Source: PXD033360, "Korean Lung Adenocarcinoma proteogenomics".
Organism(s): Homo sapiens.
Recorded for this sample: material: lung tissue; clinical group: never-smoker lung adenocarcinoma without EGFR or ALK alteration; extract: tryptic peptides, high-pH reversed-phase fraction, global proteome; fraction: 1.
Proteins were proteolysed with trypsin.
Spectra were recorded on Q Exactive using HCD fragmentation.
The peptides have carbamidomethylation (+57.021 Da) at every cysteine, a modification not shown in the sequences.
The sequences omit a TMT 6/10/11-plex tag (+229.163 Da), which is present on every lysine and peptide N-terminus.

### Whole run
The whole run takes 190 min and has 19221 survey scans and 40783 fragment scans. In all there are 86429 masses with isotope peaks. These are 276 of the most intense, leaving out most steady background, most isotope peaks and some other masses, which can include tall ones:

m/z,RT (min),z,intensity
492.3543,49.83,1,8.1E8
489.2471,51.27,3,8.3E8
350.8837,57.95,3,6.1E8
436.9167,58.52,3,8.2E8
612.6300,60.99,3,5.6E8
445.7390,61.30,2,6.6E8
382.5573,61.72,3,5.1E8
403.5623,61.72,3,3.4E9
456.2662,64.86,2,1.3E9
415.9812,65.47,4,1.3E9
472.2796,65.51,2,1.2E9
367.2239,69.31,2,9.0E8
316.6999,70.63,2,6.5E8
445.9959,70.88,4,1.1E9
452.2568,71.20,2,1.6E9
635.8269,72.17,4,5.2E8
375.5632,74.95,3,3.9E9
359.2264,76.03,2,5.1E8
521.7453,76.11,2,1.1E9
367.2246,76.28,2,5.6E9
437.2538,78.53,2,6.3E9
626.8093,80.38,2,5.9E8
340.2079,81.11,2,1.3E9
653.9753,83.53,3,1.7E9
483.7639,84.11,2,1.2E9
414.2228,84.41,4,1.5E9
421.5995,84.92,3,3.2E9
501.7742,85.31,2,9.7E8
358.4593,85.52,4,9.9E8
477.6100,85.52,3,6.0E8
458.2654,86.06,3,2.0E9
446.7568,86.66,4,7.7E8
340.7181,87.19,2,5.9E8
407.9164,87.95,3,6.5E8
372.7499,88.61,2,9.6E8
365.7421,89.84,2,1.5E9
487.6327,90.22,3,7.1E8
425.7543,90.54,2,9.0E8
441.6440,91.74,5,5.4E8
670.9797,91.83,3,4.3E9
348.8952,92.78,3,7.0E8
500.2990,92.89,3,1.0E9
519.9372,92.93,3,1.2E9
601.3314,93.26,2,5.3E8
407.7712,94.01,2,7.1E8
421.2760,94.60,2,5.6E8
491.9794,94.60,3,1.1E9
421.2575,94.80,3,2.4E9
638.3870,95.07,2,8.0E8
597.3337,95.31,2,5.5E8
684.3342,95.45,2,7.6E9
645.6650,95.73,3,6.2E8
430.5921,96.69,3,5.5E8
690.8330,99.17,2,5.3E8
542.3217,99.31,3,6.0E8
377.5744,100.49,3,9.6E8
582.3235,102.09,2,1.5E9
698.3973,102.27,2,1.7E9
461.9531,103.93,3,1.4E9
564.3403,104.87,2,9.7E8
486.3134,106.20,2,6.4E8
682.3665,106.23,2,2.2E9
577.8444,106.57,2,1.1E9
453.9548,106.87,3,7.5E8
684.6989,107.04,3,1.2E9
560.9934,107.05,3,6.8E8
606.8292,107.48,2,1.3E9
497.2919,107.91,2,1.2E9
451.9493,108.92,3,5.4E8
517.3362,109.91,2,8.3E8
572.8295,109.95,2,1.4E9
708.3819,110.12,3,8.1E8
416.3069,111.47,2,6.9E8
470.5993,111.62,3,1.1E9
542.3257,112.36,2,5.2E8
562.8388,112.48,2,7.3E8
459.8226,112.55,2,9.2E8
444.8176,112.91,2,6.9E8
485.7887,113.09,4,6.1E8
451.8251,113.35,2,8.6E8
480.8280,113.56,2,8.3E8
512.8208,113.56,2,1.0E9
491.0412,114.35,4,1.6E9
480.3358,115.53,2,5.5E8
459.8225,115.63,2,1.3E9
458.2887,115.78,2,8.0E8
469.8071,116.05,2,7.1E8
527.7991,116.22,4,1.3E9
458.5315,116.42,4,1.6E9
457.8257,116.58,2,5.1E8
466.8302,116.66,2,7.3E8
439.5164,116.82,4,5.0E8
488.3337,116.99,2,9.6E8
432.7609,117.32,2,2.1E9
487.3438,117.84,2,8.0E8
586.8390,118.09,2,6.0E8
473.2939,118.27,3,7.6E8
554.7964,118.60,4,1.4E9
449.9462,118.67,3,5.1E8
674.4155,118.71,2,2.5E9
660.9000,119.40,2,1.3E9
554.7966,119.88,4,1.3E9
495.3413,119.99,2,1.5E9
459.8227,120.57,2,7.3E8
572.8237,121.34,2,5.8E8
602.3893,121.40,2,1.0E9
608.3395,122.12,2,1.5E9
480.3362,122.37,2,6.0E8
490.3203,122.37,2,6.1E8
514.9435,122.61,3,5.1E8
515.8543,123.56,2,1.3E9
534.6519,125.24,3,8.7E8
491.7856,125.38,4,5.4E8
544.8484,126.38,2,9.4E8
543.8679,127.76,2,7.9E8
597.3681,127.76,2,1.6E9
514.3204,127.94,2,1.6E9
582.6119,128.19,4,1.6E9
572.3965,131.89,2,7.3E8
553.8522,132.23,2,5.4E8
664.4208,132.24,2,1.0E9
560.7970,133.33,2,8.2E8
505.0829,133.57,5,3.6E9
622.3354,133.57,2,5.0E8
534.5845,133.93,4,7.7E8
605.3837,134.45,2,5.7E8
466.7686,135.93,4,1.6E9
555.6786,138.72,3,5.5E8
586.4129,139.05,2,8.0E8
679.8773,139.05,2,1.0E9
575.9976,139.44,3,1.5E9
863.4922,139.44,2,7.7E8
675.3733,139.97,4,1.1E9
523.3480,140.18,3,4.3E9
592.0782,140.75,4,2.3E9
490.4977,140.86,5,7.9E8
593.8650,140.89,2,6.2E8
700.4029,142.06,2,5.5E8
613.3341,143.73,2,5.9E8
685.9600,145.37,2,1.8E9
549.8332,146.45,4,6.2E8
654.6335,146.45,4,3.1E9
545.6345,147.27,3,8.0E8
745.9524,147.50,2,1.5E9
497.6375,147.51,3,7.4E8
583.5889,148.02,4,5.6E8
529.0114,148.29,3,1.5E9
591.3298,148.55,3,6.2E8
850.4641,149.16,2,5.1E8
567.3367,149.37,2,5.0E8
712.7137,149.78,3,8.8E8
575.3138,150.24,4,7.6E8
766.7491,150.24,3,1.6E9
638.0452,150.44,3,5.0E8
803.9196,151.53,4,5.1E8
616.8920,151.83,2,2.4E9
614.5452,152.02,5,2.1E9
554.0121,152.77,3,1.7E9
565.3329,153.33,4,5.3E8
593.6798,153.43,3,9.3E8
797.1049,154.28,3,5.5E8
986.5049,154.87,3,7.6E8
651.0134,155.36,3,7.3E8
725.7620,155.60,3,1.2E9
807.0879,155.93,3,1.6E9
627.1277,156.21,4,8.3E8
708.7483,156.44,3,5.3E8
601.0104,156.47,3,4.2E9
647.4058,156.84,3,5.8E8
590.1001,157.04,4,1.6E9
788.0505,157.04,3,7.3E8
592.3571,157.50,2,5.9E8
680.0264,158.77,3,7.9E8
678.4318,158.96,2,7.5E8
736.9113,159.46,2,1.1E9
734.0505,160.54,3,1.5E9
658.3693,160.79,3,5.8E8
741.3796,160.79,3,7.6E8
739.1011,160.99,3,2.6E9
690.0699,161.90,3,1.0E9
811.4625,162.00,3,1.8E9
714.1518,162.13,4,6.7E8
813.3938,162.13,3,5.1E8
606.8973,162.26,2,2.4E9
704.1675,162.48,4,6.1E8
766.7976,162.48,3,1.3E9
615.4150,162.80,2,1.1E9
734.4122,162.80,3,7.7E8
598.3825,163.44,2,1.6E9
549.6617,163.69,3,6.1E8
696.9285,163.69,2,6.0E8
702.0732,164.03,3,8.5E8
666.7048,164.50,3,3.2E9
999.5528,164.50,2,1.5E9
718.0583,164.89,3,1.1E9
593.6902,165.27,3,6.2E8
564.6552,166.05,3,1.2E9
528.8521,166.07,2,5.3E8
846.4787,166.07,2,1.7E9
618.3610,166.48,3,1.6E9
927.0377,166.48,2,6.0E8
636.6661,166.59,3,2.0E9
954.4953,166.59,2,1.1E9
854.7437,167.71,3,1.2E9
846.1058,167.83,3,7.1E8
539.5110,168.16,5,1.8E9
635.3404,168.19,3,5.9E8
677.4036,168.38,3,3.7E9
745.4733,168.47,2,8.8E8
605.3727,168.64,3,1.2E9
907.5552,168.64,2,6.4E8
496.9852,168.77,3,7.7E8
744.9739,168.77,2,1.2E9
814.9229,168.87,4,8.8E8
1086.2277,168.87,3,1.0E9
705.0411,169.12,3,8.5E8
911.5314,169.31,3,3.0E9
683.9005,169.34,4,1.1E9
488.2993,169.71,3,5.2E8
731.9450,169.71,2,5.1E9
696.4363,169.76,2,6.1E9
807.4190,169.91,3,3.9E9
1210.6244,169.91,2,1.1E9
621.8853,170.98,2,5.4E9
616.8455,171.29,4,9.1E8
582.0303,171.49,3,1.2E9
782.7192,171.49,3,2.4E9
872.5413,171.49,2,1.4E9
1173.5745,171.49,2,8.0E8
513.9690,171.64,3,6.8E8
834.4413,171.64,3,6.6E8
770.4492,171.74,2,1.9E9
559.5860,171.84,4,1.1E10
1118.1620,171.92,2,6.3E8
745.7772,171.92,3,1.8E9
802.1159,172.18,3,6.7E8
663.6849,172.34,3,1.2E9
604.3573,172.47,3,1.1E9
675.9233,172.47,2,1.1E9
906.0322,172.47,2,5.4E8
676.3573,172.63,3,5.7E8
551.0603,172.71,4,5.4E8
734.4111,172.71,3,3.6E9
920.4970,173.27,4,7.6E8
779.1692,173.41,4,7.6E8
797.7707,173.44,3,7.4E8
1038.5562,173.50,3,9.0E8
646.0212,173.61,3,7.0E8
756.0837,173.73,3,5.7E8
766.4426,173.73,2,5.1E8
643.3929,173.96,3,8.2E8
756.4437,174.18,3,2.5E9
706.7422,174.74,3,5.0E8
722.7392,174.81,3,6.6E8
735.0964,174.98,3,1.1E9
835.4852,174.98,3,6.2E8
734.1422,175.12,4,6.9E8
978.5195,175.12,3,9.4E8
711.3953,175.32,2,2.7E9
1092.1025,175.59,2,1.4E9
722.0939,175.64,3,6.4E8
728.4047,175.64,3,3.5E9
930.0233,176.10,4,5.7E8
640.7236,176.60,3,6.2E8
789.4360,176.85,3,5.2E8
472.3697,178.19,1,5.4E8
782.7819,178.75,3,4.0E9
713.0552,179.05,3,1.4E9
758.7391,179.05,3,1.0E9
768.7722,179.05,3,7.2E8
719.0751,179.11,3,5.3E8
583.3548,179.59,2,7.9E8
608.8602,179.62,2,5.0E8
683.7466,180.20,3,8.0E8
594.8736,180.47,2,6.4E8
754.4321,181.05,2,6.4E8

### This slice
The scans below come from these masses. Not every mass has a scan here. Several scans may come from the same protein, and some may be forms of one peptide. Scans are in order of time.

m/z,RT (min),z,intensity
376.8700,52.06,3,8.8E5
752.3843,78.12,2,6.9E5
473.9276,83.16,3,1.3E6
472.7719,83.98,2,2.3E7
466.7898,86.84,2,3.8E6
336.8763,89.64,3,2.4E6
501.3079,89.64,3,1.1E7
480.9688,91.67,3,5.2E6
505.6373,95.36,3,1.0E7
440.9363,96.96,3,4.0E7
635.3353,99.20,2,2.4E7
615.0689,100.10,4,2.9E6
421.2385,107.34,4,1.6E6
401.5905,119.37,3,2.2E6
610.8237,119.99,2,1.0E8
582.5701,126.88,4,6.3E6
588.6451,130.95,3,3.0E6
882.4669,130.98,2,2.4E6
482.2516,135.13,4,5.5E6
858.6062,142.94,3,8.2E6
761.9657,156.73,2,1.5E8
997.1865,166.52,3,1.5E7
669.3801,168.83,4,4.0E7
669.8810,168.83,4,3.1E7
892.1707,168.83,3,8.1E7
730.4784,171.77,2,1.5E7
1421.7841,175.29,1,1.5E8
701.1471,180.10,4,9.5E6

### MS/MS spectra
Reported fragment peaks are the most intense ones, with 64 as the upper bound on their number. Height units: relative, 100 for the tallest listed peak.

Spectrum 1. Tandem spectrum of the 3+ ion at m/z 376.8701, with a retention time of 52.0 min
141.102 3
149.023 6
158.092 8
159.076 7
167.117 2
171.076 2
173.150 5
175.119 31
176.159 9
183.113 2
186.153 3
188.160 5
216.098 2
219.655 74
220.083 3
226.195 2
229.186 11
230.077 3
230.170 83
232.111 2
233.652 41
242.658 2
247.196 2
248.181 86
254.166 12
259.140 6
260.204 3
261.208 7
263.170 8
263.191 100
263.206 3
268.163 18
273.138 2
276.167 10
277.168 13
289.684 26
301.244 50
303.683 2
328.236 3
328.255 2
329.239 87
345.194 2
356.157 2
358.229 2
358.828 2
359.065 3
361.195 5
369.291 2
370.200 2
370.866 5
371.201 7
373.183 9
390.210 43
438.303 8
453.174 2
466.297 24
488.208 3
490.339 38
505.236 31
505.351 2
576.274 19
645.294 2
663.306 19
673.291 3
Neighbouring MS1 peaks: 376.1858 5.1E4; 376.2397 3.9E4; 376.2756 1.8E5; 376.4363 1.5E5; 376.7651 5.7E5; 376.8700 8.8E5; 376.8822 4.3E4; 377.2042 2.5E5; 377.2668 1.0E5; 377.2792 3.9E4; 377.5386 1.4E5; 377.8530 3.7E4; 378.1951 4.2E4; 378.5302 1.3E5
Best candidate: VHSADNTR
Est. probability: 0.99
Peaks accounted for: y1 175.12; y2 276.17; y3 390.21; y4 505.24; y5 576.27; y6 663.31; b1 329.24; b2 466.30; b2++ 233.65; b3++ 277.17; b5++ 370.20; y1-NH3 158.09; y2-NH3 259.14; y3-NH3 373.18; y4-NH3 488.21; y6-H2O 645.29; b3-H2O++ 268.16; b4-H2O++ 303.68; b5-H2O++ 361.20; a1 301.24; a2 438.30; precursor-H2O+++ 370.87; int. SA 159.08; int. NT 216.10; int. DN 230.08; tag ion 230.17; precursor-H2O+++ isotope 371.20

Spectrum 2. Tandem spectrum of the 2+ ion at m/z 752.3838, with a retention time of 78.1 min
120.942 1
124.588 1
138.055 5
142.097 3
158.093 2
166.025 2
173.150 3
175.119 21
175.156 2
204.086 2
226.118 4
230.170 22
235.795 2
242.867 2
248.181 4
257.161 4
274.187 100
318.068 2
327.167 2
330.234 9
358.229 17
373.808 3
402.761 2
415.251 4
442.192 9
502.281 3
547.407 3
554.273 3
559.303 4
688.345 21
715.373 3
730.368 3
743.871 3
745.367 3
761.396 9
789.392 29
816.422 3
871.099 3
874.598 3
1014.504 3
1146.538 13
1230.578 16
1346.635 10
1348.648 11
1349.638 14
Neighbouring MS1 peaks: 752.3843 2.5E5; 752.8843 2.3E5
Best candidate: QGSGETPQTDVR
Est. probability: 0.99
Peaks accounted for: y1 175.12; y2 274.19; y6 715.37; y7 816.42; y11 1146.54; b1 358.23; b2 415.25; b3 502.28; b4 559.30; b5 688.35; b6 789.39; b8 1014.50; b10 1230.58; y1-NH3 158.09; y2-NH3 257.16; a1 330.23; a6 761.40; precursor-NH3++ 743.87; int. PQ 226.12; int. TPQ 327.17; int. PQTD 442.19; tag ion 230.17

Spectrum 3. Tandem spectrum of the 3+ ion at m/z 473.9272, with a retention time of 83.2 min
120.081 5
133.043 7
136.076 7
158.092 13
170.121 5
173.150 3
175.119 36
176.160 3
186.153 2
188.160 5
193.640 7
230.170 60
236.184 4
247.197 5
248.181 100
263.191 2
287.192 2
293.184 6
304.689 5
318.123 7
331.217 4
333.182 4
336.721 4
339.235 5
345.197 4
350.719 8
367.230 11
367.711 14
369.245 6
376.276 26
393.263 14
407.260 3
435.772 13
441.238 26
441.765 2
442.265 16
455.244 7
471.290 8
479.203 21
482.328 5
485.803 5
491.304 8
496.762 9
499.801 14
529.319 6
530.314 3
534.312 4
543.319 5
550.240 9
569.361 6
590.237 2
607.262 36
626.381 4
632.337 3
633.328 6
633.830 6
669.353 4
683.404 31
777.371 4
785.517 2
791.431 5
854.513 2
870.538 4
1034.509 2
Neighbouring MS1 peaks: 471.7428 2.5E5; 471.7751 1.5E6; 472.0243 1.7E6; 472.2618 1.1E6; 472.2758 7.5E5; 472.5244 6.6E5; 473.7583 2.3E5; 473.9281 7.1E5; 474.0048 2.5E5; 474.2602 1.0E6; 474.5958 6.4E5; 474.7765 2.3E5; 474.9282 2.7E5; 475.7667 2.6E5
Best candidate: RLSGGLGAGSCR
Est. probability: 0.99
Peaks accounted for: y1 175.12; y4 479.20; y5 550.24; y6 607.26; y8 777.37; y11 1034.51; b1++ 193.64; b5++ 350.72; b6++ 407.26; b7 870.54; b7++ 435.77; b8++ 471.29; b9++ 499.80; b10++ 543.32; y1-NH3 158.09; y2-NH3 318.12; y6-NH3 590.24; b2-NH3 482.33; b3-NH3 569.36; b4-NH3 626.38; b5-NH3 683.40; b10-H2O++ 534.31; Imm-C(cam) 133.04; tag ion 230.17

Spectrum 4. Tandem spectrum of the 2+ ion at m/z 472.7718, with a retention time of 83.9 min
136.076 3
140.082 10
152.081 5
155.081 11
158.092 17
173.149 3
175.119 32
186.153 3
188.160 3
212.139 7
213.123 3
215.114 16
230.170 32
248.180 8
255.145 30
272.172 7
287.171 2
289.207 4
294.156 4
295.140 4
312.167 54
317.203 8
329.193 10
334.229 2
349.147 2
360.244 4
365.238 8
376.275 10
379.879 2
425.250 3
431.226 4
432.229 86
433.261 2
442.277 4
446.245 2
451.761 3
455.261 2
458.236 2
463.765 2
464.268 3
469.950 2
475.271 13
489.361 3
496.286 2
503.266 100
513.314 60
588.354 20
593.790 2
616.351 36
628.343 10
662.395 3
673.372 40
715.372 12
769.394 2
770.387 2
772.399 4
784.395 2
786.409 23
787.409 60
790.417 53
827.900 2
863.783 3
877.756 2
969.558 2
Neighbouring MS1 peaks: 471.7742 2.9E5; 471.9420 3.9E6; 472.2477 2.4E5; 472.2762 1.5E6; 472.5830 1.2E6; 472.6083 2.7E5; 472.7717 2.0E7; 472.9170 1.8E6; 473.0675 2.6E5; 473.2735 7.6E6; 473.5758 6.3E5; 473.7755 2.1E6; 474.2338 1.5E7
Best candidate: SDAIGPR
Est. probability: 0.99
Peaks accounted for: y1 175.12; y2 272.17; y3 329.19; y4 442.28; y5 513.31; y6 628.34; b1 317.20; b2 432.23; b3 503.27; b4 616.35; b5 673.37; y1-NH3 158.09; y2-NH3 255.15; y3-NH3 312.17; y4-NH3 425.25; y5-NH3 496.29; a1 289.21; a3 475.27; a4 588.35; precursor-H2O++ 463.77; int. GP 155.08; tag ion 230.17

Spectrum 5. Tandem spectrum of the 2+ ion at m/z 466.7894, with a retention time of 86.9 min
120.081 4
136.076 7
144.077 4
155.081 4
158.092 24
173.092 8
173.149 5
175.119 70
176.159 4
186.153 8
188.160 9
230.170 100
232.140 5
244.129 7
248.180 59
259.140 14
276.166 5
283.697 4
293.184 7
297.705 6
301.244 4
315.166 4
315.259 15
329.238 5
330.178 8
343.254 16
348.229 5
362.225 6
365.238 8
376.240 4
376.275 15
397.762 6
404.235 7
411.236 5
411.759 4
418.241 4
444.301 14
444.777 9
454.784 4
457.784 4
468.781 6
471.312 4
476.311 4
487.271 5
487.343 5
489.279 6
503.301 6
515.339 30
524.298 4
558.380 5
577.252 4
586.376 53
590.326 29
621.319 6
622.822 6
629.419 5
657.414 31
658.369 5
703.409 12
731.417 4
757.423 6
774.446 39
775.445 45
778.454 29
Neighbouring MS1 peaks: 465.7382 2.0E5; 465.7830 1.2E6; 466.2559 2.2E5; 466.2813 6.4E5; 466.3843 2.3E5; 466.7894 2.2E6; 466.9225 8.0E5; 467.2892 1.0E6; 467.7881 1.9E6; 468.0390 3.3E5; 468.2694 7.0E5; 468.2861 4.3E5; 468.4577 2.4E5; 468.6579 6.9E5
Best candidate: ITAAATR
Est. probability: 0.99
Peaks accounted for: y1 175.12; y2 276.17; y4 418.24; y5 489.28; y6 590.33; b1 343.25; b2 444.30; b3 515.34; b4 586.38; b5 657.41; y1-NH3 158.09; y2-NH3 259.14; y3-NH3 330.18; a1 315.26; a3 487.34; a4 558.38; a5 629.42; precursor-H2O++ 457.78; int. TAA 244.13; int. TAAA 315.17; tag ion 230.17

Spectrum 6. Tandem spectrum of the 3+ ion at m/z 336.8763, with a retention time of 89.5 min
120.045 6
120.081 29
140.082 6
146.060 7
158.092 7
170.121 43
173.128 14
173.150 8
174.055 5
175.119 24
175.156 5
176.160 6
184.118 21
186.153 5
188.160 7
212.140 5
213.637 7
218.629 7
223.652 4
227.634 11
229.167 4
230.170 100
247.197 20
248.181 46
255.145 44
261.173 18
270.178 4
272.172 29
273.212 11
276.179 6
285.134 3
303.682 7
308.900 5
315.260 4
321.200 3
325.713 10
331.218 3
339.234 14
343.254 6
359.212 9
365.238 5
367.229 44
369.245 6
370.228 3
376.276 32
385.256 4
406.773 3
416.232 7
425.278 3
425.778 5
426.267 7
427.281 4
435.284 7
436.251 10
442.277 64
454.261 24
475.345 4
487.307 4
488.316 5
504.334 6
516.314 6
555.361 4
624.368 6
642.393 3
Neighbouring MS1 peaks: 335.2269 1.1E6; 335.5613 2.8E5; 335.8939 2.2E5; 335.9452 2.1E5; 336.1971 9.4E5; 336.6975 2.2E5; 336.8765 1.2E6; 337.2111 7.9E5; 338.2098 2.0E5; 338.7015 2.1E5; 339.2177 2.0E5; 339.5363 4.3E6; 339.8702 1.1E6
Best candidate: HSLGLPR
Est. probability: 0.99
Peaks accounted for: y1 175.12; y2 272.17; y3 385.26; y4 442.28; y5 555.36; y6 642.39; b1 367.23; b1++ 184.12; b2 454.26; b2++ 227.63; b4 624.37; y1-NH3 158.09; y2-NH3 255.15; b2-H2O 436.25; b2-H2O++ 218.63; b4-H2O++ 303.68; a1 339.23; a2 426.27; tag ion 230.17

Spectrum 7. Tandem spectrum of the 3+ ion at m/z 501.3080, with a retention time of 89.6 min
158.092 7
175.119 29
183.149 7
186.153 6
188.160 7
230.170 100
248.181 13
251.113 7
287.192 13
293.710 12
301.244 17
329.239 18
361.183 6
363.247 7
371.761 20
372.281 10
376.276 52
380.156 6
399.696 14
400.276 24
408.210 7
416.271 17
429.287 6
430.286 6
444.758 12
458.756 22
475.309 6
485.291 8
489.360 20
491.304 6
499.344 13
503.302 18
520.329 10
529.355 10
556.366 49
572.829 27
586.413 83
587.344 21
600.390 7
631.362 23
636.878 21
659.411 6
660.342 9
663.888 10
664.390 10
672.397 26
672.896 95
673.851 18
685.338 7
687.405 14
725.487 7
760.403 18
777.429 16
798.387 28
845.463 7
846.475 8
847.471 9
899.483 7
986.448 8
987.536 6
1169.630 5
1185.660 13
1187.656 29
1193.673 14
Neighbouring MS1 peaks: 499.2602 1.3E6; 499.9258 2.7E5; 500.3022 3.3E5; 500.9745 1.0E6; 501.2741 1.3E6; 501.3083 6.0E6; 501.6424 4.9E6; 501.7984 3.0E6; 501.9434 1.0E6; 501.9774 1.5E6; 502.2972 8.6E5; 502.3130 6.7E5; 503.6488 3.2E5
Best candidate: VSSQERPLK
Est. probability: 0.99
Peaks accounted for: y1 376.28; y2 489.36; y3 586.41; y3++ 293.71; y4++ 371.76; y8++ 587.34; b1 329.24; b2 416.27; b3 503.30; b4 631.36; b5 760.40; b6++ 458.76; y4-NH3 725.49; y4-NH3++ 363.25; y6-H2O++ 491.30; b3-H2O 485.29; b6-NH3 899.48; a1 301.24; a3 475.31; tag ion 230.17

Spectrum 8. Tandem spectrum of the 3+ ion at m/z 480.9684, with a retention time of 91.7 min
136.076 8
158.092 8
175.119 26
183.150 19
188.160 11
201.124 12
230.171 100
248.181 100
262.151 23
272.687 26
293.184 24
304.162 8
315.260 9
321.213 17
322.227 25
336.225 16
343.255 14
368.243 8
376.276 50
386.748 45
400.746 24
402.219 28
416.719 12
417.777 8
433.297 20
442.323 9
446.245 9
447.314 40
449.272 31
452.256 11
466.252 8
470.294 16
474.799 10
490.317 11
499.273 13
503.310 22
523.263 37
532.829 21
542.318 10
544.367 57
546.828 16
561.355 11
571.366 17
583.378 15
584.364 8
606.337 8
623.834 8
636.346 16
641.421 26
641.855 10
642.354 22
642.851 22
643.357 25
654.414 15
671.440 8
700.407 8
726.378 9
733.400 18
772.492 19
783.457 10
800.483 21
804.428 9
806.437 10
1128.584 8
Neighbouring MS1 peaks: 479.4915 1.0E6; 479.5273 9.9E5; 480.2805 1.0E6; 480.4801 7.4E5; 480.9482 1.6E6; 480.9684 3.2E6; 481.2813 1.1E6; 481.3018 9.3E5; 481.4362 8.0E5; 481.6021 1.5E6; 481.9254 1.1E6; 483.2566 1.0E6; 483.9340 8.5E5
Best candidate: RTLAEPPAK
Est. probability: 0.98
Peaks accounted for: y1 376.28; y2 447.31; y3 544.37; y3++ 272.69; y4 641.42; y4++ 321.21; b4 671.44; b4++ 336.23; b5 800.48; b5++ 400.75; b6++ 449.27; b2-NH3 470.29; b3-NH3 583.38; b4-NH3 654.41; b5-NH3 783.46; a5 772.49; tag ion 230.17

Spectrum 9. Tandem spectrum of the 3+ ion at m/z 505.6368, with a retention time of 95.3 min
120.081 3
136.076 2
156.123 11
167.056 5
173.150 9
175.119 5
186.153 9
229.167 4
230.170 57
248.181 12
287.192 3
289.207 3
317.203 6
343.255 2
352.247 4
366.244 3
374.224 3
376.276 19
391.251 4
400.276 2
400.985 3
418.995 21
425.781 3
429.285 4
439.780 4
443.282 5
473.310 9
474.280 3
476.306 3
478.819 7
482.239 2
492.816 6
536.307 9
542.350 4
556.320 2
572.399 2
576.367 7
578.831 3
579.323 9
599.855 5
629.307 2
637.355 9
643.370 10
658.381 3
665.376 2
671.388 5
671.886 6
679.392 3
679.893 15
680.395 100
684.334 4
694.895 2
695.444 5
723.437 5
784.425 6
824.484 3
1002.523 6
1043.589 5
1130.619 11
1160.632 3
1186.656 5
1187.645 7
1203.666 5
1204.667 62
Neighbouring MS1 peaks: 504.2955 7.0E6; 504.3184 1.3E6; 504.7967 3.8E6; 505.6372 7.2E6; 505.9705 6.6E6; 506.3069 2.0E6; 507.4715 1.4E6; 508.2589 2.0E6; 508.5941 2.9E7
Best candidate: SGKFTCK
Est. probability: 0.90
Peaks accounted for: y1 376.28; y2 536.31; y3 637.36; y4 784.43; y6++ 599.86; b1 317.20; b2 374.22; b3++ 366.24; b4++ 439.78; a1 289.21; Imm-F 120.08; tag ion 230.17

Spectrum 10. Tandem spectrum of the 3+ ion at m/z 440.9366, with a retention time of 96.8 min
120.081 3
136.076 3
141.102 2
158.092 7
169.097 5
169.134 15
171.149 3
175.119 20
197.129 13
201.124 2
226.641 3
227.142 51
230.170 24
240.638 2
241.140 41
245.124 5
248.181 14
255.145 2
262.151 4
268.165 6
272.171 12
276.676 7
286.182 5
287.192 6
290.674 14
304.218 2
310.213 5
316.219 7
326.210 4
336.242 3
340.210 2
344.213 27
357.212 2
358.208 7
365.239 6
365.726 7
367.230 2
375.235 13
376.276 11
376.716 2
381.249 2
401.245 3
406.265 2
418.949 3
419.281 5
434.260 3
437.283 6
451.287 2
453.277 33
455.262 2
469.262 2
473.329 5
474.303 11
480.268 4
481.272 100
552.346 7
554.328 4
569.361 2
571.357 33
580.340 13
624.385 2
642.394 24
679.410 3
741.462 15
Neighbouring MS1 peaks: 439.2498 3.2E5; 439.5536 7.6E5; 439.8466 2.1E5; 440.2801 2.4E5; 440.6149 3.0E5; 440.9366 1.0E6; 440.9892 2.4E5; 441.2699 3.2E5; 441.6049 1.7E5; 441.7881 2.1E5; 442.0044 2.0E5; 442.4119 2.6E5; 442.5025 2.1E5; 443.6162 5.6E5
Best candidate: GGHVVAPVLSR
Est. probability: 0.99
Peaks accounted for: y1 175.12; y2 262.15; y3 375.24; y4 474.30; y5 571.36; y5++ 286.18; y6 642.39; y7 741.46; b1 287.19; b2 344.21; b3 481.27; b3++ 241.14; b4 580.34; b4++ 290.67; b5 679.41; b5++ 340.21; y1-NH3 158.09; y2-NH3 245.12; y3-NH3 358.21; y5-NH3 554.33; y6-H2O 624.39; a2 316.22; a3 453.28; a4 552.35; int. AP-CO 141.10; int. AP 169.10; int. PV-CO 169.13; int. PV 197.13; int. LS 201.12; int. VAP 268.17; int. PVL 310.21; int. APVL 381.25; tag ion 230.17

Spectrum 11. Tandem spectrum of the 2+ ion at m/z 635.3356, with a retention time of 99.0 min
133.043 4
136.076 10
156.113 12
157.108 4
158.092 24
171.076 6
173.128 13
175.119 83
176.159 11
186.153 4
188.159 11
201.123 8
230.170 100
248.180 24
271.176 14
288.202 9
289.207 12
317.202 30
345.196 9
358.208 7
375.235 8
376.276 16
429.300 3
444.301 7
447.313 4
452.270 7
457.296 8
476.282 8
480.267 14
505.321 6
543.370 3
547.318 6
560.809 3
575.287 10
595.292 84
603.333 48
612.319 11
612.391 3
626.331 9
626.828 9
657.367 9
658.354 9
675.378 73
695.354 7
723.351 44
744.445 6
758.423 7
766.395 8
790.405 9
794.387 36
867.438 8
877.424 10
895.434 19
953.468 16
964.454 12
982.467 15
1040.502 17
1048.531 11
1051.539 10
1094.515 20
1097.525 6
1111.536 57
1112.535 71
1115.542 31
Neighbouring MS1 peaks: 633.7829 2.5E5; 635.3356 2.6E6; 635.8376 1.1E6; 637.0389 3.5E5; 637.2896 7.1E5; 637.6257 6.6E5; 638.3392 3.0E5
Best candidate: SYDQATSLR
Est. probability: 0.99
Peaks accounted for: y1 175.12; y2 288.20; y3 375.24; y4 476.28; y5 547.32; y6 675.38; y7 790.41; y8 953.47; b1 317.20; b2 480.27; b3 595.29; b4 723.35; b5 794.39; b6 895.43; b7 982.47; y1-H2O 157.11; y1-NH3 158.09; y2-NH3 271.18; y3-NH3 358.21; y6-H2O 657.37; y6-NH3 658.35; b6-H2O 877.42; b7-H2O 964.45; a1 289.21; a2 452.27; a4 695.35; a5 766.40; a6 867.44; precursor-H2O++ 626.33; int. SL-CO 173.13; int. SL 201.12; Imm-Y 136.08; tag ion 230.17; precursor-H2O++ isotope 626.83

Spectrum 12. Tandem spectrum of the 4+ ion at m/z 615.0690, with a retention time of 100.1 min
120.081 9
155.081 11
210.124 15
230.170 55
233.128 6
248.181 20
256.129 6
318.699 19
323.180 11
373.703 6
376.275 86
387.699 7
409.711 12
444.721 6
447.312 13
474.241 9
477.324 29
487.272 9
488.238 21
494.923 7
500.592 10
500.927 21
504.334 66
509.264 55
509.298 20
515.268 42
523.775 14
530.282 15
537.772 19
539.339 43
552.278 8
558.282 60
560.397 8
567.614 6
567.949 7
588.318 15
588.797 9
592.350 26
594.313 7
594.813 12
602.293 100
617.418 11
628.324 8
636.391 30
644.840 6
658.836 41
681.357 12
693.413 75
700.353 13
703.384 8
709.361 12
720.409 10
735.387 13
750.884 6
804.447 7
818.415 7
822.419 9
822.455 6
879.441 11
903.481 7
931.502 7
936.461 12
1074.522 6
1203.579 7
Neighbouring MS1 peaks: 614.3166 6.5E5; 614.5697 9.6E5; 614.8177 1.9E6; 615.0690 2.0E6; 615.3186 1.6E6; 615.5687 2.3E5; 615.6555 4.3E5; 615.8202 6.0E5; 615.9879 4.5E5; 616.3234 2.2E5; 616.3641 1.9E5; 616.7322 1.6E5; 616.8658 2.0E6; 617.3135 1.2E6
Best candidate: SGRDENSVELTM[Oxidation]AEGPYK
Est. probability: 0.90
Peaks accounted for: y1 376.28; y2 539.34; y3 636.39; y3++ 318.70; y4 693.41; y5 822.46; b4++ 323.18; b5++ 387.70; b6++ 444.72; b7++ 488.24; b8++ 537.77; b9 1203.58; b9++ 602.29; b10++ 658.84; b11++ 709.36; y5-H2O 804.45; b4-NH3 628.32; b11-H2O++ 700.35; int. GP 155.08; tag ion 230.17

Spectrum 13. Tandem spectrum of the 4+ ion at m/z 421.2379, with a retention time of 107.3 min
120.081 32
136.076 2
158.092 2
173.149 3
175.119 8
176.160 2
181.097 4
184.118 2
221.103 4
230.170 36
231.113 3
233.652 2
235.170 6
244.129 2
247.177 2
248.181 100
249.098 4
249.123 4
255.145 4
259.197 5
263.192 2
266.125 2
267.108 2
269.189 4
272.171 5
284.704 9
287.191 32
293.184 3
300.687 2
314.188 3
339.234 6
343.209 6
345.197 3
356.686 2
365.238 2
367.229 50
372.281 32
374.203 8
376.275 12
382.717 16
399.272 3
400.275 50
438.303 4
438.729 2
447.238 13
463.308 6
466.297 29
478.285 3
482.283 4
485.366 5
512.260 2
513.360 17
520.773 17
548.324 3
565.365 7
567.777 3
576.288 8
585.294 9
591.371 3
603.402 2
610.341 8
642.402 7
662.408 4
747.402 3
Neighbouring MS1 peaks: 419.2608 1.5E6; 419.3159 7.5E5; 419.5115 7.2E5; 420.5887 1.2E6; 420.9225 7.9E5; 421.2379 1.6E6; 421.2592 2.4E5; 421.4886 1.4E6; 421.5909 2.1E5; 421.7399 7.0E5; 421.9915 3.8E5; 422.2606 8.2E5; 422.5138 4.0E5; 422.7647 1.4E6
Best candidate: GLLEFEHQRAPR
Est. probability: 0.99
Peaks accounted for: y1 175.12; y2 272.17; y3 343.21; y5++ 314.19; y6++ 382.72; y7++ 447.24; y8++ 520.77; y9++ 585.29; b1 287.19; b2 400.28; b3 513.36; b4 642.40; y1-NH3 158.09; y2-NH3 255.15; y4-NH3 482.28; y5-NH3 610.34; y6-NH3 747.40; y6-NH3++ 374.20; y7-NH3++ 438.73; y8-NH3++ 512.26; y9-H2O++ 576.29; a1 259.20; a2 372.28; a3 485.37; int. EH-H2O 249.10; int. HQ 266.13; int. EH 267.11; Imm-F 120.08; tag ion 230.17

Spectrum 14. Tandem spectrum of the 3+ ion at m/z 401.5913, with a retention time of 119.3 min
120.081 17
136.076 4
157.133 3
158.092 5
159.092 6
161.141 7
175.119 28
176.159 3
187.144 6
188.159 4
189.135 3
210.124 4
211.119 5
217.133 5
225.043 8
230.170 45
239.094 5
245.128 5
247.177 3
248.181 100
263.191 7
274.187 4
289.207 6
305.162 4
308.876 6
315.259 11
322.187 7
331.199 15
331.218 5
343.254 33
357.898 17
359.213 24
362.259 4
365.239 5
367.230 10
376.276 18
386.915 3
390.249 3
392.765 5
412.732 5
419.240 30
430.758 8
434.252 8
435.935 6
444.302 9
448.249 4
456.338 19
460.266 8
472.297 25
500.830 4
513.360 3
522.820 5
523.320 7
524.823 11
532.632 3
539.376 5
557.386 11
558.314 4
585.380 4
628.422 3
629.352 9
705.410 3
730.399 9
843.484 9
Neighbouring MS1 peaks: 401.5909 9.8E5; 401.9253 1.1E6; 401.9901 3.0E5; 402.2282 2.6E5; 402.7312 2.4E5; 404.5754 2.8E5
Best candidate: ILTARPFR
Est. probability: 0.99
Peaks accounted for: y1 175.12; y2 322.19; y3 419.24; y3++ 210.12; y7++ 430.76; b1 343.25; b2 456.34; b3 557.39; b4 628.42; b5++ 392.77; y1-NH3 158.09; y2-NH3 305.16; y4-NH3 558.31; y5-NH3 629.35; y6-NH3 730.40; y7-NH3 843.48; b3-H2O 539.38; a1 315.26; Imm-F 120.08; tag ion 230.17

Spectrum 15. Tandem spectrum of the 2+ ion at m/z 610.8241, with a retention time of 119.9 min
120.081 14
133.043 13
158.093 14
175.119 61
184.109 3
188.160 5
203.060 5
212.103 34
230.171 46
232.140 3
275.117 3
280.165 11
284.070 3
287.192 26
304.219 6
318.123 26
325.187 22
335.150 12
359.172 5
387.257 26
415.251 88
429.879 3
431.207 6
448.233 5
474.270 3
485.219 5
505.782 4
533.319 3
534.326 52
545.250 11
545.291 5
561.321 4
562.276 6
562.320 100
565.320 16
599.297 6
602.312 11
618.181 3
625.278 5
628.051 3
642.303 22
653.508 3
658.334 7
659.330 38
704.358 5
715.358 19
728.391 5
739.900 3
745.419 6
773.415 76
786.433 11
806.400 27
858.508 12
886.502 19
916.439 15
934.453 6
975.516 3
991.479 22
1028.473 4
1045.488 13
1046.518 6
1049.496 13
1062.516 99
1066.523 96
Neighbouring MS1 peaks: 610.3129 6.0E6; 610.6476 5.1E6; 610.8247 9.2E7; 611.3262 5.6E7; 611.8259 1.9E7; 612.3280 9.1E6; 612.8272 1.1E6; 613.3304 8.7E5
Best candidate: GQFPNLCR
Est. probability: 0.99
Peaks accounted for: y1 175.12; y2 335.15; y3 448.23; y4 562.28; y5 659.33; y6 806.40; y7 934.45; b1 287.19; b2 415.25; b3 562.32; b5 773.42; b6 886.50; y1-NH3 158.09; y2-NH3 318.12; y3-NH3 431.21; y4-NH3 545.25; y5-NH3 642.30; b3-NH3 545.29; a2 387.26; a3 534.33; a5 745.42; a6 858.51; precursor-NH3++ 602.31; int. PN-CO 184.11; int. PN 212.10; int. PNL 325.19; int. FPN 359.17; int. PNLC 485.22; Imm-F 120.08; Imm-C(cam) 133.04; tag ion 230.17

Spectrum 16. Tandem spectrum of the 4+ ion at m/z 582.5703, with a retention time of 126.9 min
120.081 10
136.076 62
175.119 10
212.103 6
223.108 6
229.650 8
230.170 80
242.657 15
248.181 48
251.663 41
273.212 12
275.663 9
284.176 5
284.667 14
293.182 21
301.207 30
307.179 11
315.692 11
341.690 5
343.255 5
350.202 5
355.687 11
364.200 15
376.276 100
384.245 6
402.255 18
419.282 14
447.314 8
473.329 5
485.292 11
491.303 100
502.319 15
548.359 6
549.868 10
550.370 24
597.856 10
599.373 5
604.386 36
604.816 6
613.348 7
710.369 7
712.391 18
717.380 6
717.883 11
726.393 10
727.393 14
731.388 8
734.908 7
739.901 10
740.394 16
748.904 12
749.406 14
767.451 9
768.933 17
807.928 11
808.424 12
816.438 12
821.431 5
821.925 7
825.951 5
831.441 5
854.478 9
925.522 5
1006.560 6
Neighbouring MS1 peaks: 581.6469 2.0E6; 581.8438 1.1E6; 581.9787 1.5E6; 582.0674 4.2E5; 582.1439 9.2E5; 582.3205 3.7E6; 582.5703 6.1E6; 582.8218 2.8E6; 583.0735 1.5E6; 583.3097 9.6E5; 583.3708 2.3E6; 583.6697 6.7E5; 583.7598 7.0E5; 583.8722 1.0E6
Best candidate: ATM[Oxidation]QNLNDRLASYLDK
Est. probability: 0.90
Peaks accounted for: y1 376.28; y2 491.30; y3 604.39; y4 767.45; y5 854.48; y6 925.52; y8++ 597.86; y10++ 712.39; y11++ 768.93; y12++ 825.95; b1 301.21; b2 402.26; b2-H2O 384.25; b3-CH4SO 485.29; b4-CH4SO 613.35; b5-CH4SO 727.39; a1 273.21; Imm-Y 136.08; tag ion 230.17

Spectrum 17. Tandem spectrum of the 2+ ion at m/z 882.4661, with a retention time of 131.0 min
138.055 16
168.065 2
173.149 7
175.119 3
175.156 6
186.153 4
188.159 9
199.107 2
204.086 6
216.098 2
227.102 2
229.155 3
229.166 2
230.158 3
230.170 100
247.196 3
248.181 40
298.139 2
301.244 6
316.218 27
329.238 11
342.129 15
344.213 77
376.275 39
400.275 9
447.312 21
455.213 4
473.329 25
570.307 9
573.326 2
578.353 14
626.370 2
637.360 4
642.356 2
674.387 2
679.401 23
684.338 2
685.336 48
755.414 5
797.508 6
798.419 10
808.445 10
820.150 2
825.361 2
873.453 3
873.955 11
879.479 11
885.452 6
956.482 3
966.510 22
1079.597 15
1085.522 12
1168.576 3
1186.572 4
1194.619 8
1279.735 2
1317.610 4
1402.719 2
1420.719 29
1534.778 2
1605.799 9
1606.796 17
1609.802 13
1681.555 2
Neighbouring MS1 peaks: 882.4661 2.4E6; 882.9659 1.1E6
Best candidate: NPEDLSAETMAK
Est. probability: 0.99
Peaks accounted for: y1 376.28; y2 447.31; y3 578.35; y4 679.40; y5 808.45; y6 879.48; y7 966.51; y8 1079.60; y9 1194.62; y11 1420.72; b1 344.21; b3 570.31; b4 685.34; b5 798.42; b6 885.45; b7 956.48; b8 1085.52; b9 1186.57; b10 1317.61; y11-H2O 1402.72; b9-H2O 1168.58; a1 316.22; precursor-H2O++ 873.45; precursor-NH3++ 873.96; int. PE-CO 199.11; int. PE 227.10; int. PED 342.13; int. PEDL 455.21; tag ion 230.17

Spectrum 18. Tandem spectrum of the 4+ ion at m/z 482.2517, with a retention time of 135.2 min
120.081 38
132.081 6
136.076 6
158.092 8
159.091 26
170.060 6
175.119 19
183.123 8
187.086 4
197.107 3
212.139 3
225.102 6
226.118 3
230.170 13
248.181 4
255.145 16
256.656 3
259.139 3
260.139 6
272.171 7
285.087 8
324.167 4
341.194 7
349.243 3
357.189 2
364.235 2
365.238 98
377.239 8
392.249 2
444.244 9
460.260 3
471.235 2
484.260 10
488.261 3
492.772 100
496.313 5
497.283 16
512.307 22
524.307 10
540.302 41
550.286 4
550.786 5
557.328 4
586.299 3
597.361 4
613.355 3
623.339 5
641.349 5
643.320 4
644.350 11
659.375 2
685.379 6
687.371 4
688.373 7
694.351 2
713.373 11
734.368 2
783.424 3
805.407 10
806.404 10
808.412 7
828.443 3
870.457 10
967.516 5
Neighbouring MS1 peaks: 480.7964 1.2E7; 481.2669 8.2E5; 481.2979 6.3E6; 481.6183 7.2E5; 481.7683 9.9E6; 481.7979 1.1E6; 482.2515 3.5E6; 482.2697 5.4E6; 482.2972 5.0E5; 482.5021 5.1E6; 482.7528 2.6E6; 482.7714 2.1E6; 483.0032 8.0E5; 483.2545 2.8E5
Best candidate: YFTWDPSRFPQPR
Est. probability: 0.99
Peaks accounted for: y1 175.12; y2 272.17; y4 497.28; y5 644.35; y7++ 444.24; y8++ 492.77; y9++ 550.29; y10++ 643.32; b2 540.30; b3 641.35; y1-NH3 158.09; y2-NH3 255.15; y6-NH3 783.42; y7-NH3 870.46; y8-NH3 967.52; y8-NH3++ 484.26; b3-H2O 623.34; a1 365.24; a2 512.31; a3 613.36; int. PQ 226.12; int. PSR 341.19; int. PSRF 488.26; int. PSRFPQ 713.37; Imm-F 120.08; Imm-Y 136.08; Imm-W 159.09; tag ion 230.17; y9++ isotope 550.79

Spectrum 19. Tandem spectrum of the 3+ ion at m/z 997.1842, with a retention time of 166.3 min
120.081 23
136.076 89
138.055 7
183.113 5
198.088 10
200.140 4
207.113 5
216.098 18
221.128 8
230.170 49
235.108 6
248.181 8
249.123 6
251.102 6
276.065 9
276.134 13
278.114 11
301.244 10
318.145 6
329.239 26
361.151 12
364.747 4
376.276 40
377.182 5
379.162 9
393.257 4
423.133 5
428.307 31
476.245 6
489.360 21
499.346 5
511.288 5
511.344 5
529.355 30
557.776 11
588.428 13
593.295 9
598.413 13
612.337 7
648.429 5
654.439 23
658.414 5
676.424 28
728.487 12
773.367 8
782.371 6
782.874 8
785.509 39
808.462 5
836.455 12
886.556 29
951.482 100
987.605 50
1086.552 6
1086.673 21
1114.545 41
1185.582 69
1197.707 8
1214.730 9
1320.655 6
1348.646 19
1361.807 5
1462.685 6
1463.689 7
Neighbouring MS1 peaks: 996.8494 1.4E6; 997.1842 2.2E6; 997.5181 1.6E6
Best candidate: VVTFCDYAYNTFQVTTGGM[Oxidation]VLK isolated at M+1
Est. probability: 0.98
Peaks accounted for: y1 376.28; y2 489.36; y3 588.43; b1 329.24; b2 428.31; b3 529.36; b4 676.42; b5 836.46; b6 951.48; b7 1114.55; b8 1185.58; b9 1348.65; b10 1462.69; y5-CH4SO 728.49; y6-CH4SO 785.51; y7-CH4SO 886.56; y8-CH4SO 987.61; y9-CH4SO 1086.67; y10-CH4SO 1214.73; y11-CH4SO 1361.81; b3-H2O 511.34; b4-H2O 658.41; a1 301.24; a4 648.43; a5 808.46; a7 1086.55; a9 1320.66; int. NT-H2O 198.09; int. YA-CO 207.11; int. NT 216.10; int. TF-CO 221.13; int. YA 235.11; int. TF 249.12; int. CD 276.07; int. FQ 276.13; int. YN 278.11; int. YNT-H2O 361.15; int. TFQ 377.18; int. YNT 379.16; int. FCD 423.13; Imm-F 120.08; Imm-Y 136.08; tag ion 230.17; b10 isotope 1463.69

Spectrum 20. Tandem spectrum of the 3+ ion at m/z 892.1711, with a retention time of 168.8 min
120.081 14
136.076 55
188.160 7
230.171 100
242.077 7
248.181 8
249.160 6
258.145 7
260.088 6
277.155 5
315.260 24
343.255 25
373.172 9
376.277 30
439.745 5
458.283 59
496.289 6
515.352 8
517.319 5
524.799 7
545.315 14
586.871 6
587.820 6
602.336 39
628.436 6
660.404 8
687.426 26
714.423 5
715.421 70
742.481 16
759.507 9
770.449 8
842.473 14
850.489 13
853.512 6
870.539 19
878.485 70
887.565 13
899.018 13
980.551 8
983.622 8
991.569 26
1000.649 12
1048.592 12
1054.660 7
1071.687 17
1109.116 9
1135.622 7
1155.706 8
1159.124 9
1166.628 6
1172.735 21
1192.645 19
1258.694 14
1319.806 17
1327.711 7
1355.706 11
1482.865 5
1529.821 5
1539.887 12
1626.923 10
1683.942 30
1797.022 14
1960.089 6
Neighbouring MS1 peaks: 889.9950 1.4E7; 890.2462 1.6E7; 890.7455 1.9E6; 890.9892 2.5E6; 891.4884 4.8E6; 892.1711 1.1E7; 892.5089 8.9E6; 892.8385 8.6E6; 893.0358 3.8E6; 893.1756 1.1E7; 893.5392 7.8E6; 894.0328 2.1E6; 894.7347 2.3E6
Best candidate: IDSGLYLGSGYFTAIQNLRK
Est. probability: 0.99
Peaks accounted for: y1 376.28; y4 759.51; y5 887.57; y6 1000.65; y7 1071.69; y8 1172.74; y8++ 586.87; y9 1319.81; y9++ 660.40; y10 1482.87; y11 1539.89; y11++ 770.45; y12 1626.92; y13 1683.94; y13++ 842.47; y14 1797.02; y14++ 899.02; y15 1960.09; y15++ 980.55; y18++ 1109.12; y19++ 1166.63; b1 343.26; b2 458.28; b3 545.32; b4 602.34; b5 715.42; b6 878.49; b7 991.57; b8 1048.59; b9 1135.62; b10 1192.65; b11 1355.71; y2-NH3 515.35; y3-NH3 628.44; y4-NH3 742.48; y5-NH3 870.54; y6-NH3 983.62; y7-NH3 1054.66; y8-NH3 1155.71; a1 315.26; a3 517.32; a5 687.43; a6 850.49; a11 1327.71; int. DSG-H2O 242.08; int. LY-CO 249.16; int. SGL 258.15; int. DSG 260.09; int. LY 277.16; int. DSGL 373.17; Imm-F 120.08; Imm-Y 136.08; tag ion 230.17

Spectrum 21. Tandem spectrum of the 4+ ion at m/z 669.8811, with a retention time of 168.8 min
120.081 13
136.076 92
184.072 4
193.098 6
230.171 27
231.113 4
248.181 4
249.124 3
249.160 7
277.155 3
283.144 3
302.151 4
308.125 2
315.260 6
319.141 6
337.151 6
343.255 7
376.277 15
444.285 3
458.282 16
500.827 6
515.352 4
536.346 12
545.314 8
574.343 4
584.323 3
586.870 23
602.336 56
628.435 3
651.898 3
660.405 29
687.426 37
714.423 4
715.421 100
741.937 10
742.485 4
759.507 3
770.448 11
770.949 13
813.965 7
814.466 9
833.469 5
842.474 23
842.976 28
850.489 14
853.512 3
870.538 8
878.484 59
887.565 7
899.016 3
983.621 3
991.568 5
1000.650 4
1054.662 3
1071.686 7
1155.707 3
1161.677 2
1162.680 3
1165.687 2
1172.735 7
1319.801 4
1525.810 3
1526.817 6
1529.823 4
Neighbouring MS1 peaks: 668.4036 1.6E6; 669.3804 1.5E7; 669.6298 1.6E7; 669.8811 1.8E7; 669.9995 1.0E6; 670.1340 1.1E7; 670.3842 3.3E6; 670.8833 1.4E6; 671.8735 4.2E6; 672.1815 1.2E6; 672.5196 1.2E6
Best candidate: IDSGLYLGSGYFTAIQNLRK isolated at M+2
Est. probability: 0.99
Peaks accounted for: y1 376.28; y4 759.51; y5 887.57; y5++ 444.29; y6 1000.65; y6++ 500.83; y7 1071.69; y7++ 536.35; y8 1172.74; y8++ 586.87; y9 1319.80; y9++ 660.41; y10++ 741.94; y11++ 770.45; y12++ 813.97; y13++ 842.47; y14++ 899.02; b1 343.26; b2 458.28; b3 545.31; b4 602.34; b5 715.42; b6 878.48; b7 991.57; y2-NH3 515.35; y3-NH3 628.44; y4-NH3 742.49; y5-NH3 870.54; y6-NH3 983.62; y7-NH3 1054.66; y8-NH3 1155.71; y9-NH3++ 651.90; y13-H2O++ 833.47; b4-H2O 584.32; a1 315.26; a4 574.34; a5 687.43; a6 850.49; int. FT-H2O 231.11; int. FT 249.12; int. LY-CO 249.16; int. LY 277.16; int. SGY 308.13; Imm-F 120.08; Imm-Y 136.08; tag ion 230.17; y11++ isotope 770.95; y12++ isotope 814.47; y13++ isotope 842.98

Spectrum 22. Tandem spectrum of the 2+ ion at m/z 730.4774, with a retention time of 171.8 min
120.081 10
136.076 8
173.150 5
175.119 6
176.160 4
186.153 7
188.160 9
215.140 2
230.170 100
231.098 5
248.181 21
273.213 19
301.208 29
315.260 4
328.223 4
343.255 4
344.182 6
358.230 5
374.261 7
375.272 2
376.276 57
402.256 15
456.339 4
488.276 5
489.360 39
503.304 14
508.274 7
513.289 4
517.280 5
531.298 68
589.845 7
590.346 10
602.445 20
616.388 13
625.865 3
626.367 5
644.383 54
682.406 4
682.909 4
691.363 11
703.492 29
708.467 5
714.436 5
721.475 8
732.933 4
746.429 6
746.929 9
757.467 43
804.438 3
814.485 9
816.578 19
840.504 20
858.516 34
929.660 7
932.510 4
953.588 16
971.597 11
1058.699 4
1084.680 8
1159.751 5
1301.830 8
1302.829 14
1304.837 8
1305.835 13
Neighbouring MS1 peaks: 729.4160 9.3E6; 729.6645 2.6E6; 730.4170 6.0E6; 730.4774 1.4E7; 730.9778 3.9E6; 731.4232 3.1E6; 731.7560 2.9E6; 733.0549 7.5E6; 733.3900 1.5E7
Best candidate: ATELLTLLK
Est. probability: 0.99
Peaks accounted for: y1 376.28; y2 489.36; y3 602.45; y4 703.49; y5 816.58; y6 929.66; y7 1058.70; y8 1159.75; b1 301.21; b2 402.26; b3 531.30; b4 644.38; b5 757.47; b6 858.52; b7 971.60; b8 1084.68; b3-H2O 513.29; b4-H2O 626.37; b6-H2O 840.50; b7-H2O 953.59; a1 273.21; a2 374.26; a3 503.30; a4 616.39; precursor-H2O++ 721.48; int. LT 215.14; int. TE 231.10; int. LLT 328.22; int. TEL 344.18; tag ion 230.17

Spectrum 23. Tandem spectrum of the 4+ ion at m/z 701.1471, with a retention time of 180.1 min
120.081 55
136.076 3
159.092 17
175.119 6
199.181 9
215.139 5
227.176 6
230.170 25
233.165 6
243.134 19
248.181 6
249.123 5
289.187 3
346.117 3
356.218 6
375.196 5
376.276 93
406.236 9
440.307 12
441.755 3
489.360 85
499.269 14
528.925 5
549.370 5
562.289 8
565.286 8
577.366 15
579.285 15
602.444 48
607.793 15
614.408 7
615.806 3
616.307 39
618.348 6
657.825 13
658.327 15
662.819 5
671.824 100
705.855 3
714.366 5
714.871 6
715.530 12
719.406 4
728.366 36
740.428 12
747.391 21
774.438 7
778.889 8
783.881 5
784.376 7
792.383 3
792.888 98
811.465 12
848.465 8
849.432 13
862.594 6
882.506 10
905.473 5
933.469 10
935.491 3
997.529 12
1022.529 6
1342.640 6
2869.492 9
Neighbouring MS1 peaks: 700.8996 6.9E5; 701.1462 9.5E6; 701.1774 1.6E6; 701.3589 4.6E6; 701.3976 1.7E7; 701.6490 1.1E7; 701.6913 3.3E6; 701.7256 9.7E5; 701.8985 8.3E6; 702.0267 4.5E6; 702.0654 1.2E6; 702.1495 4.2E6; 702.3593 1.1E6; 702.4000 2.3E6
Best candidate: PLHYAADCGQLEILEFLLLK
Est. probability: 0.99
Peaks accounted for: y1 376.28; y2 489.36; y3 602.44; y4 715.53; y5 862.59; b2 440.31; b3 577.37; b3++ 289.19; b4 740.43; b5 811.47; b5++ 406.24; b6 882.51; b6++ 441.76; b7 997.53; b7++ 499.27; b8++ 579.29; b9++ 607.79; b10 1342.64; b10++ 671.82; b11++ 728.37; b12++ 792.89; b13++ 849.43; b10-H2O++ 662.82; b12-H2O++ 783.88; b12-NH3++ 784.38; a3 549.37; int. IL-CO 199.18; int. LE-CO 215.14; int. IL 227.18; int. LE 243.13; int. CGQ 346.12; int. LEI 356.22; Imm-F 120.08; Imm-Y 136.08; tag ion 230.17

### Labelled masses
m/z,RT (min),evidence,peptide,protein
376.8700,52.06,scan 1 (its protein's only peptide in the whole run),VHSADNTR,PLEKHA3 (rests on one peptide)
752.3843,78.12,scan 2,QGSGETPQTDVR,GANAB
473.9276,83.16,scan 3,RLSGGLGAGSCR,"KRT17 (or a close relative), a contaminant"
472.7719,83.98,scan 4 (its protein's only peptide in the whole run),SDAIGPR,FRG1 (rests on one peptide)
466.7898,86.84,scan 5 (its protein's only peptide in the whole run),ITAAATR,HTT (rests on one peptide)
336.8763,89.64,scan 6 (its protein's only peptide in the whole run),HSLGLPR,DAXX (rests on one peptide)
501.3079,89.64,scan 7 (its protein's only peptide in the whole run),VSSQERPLK,SCYL3 (rests on one peptide)
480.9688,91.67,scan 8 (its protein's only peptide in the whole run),RTLAEPPAK,NOL6 (rests on one peptide)
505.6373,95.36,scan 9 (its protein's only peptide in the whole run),SGKFTCK,C1QB (rests on one peptide)
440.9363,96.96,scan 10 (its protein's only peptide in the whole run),GGHVVAPVLSR,GGT5 (rests on one peptide)
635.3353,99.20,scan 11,SYDQATSLR,CA2
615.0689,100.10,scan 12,SGRDENSVELTM[Oxidation]AEGPYK,GANAB
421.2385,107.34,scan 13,GLLEFEHQRAPR,GANAB
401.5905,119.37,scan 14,ILTARPFR,GANAB
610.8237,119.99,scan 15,GQFPNLCR,LTF
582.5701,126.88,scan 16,ATM[Oxidation]QNLNDRLASYLDK,"KRT17 (or a close relative), a contaminant"
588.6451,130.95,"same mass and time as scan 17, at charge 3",NPEDLSAETMAK,PPME1
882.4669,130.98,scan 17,NPEDLSAETMAK,PPME1
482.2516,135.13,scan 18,YFTWDPSRFPQPR,GANAB
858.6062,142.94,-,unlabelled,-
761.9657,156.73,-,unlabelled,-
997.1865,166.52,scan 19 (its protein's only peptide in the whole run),VVTFCDYAYNTFQVTTGGM[Oxidation]VLK isolated at M+1,C1QB (rests on one peptide)
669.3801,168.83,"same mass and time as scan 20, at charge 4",IDSGLYLGSGYFTAIQNLRK,LTF
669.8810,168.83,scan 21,IDSGLYLGSGYFTAIQNLRK isolated at M+2,LTF
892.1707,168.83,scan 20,IDSGLYLGSGYFTAIQNLRK,LTF
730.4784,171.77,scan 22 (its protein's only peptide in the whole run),ATELLTLLK,AP5Z1 (rests on one peptide)
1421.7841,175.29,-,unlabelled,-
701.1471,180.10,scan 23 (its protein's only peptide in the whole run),PLHYAADCGQLEILEFLLLK,MTPN (rests on one peptide)

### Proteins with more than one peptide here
- Scans 2, 12, 13, 14 and 18: 5 peptides of Neutral alpha-glucosidase AB (GANAB, Q14697). These scans cover residues 131-148, 150-157, 174-185, 343-354 and 438-450 of its 944 residues.
- Scans 3 and 16: 2 peptides of Keratin, type I cytoskeletal 17 (KRT17, Q04695), a common contaminant. These scans cover residues 30-41 and 86-101 of its 432 residues.
- Scans 9 and 19: 2 peptides of Complement C1q subcomponent subunit B (C1QB, P02746). These scans cover residues 157-163 and 194-215 of its 253 residues.
- Scans 15, 20 and 21: 2 peptides of Lactotransferrin (LTF, P02788). These scans cover residues 183-190 and 333-352 of its 710 residues.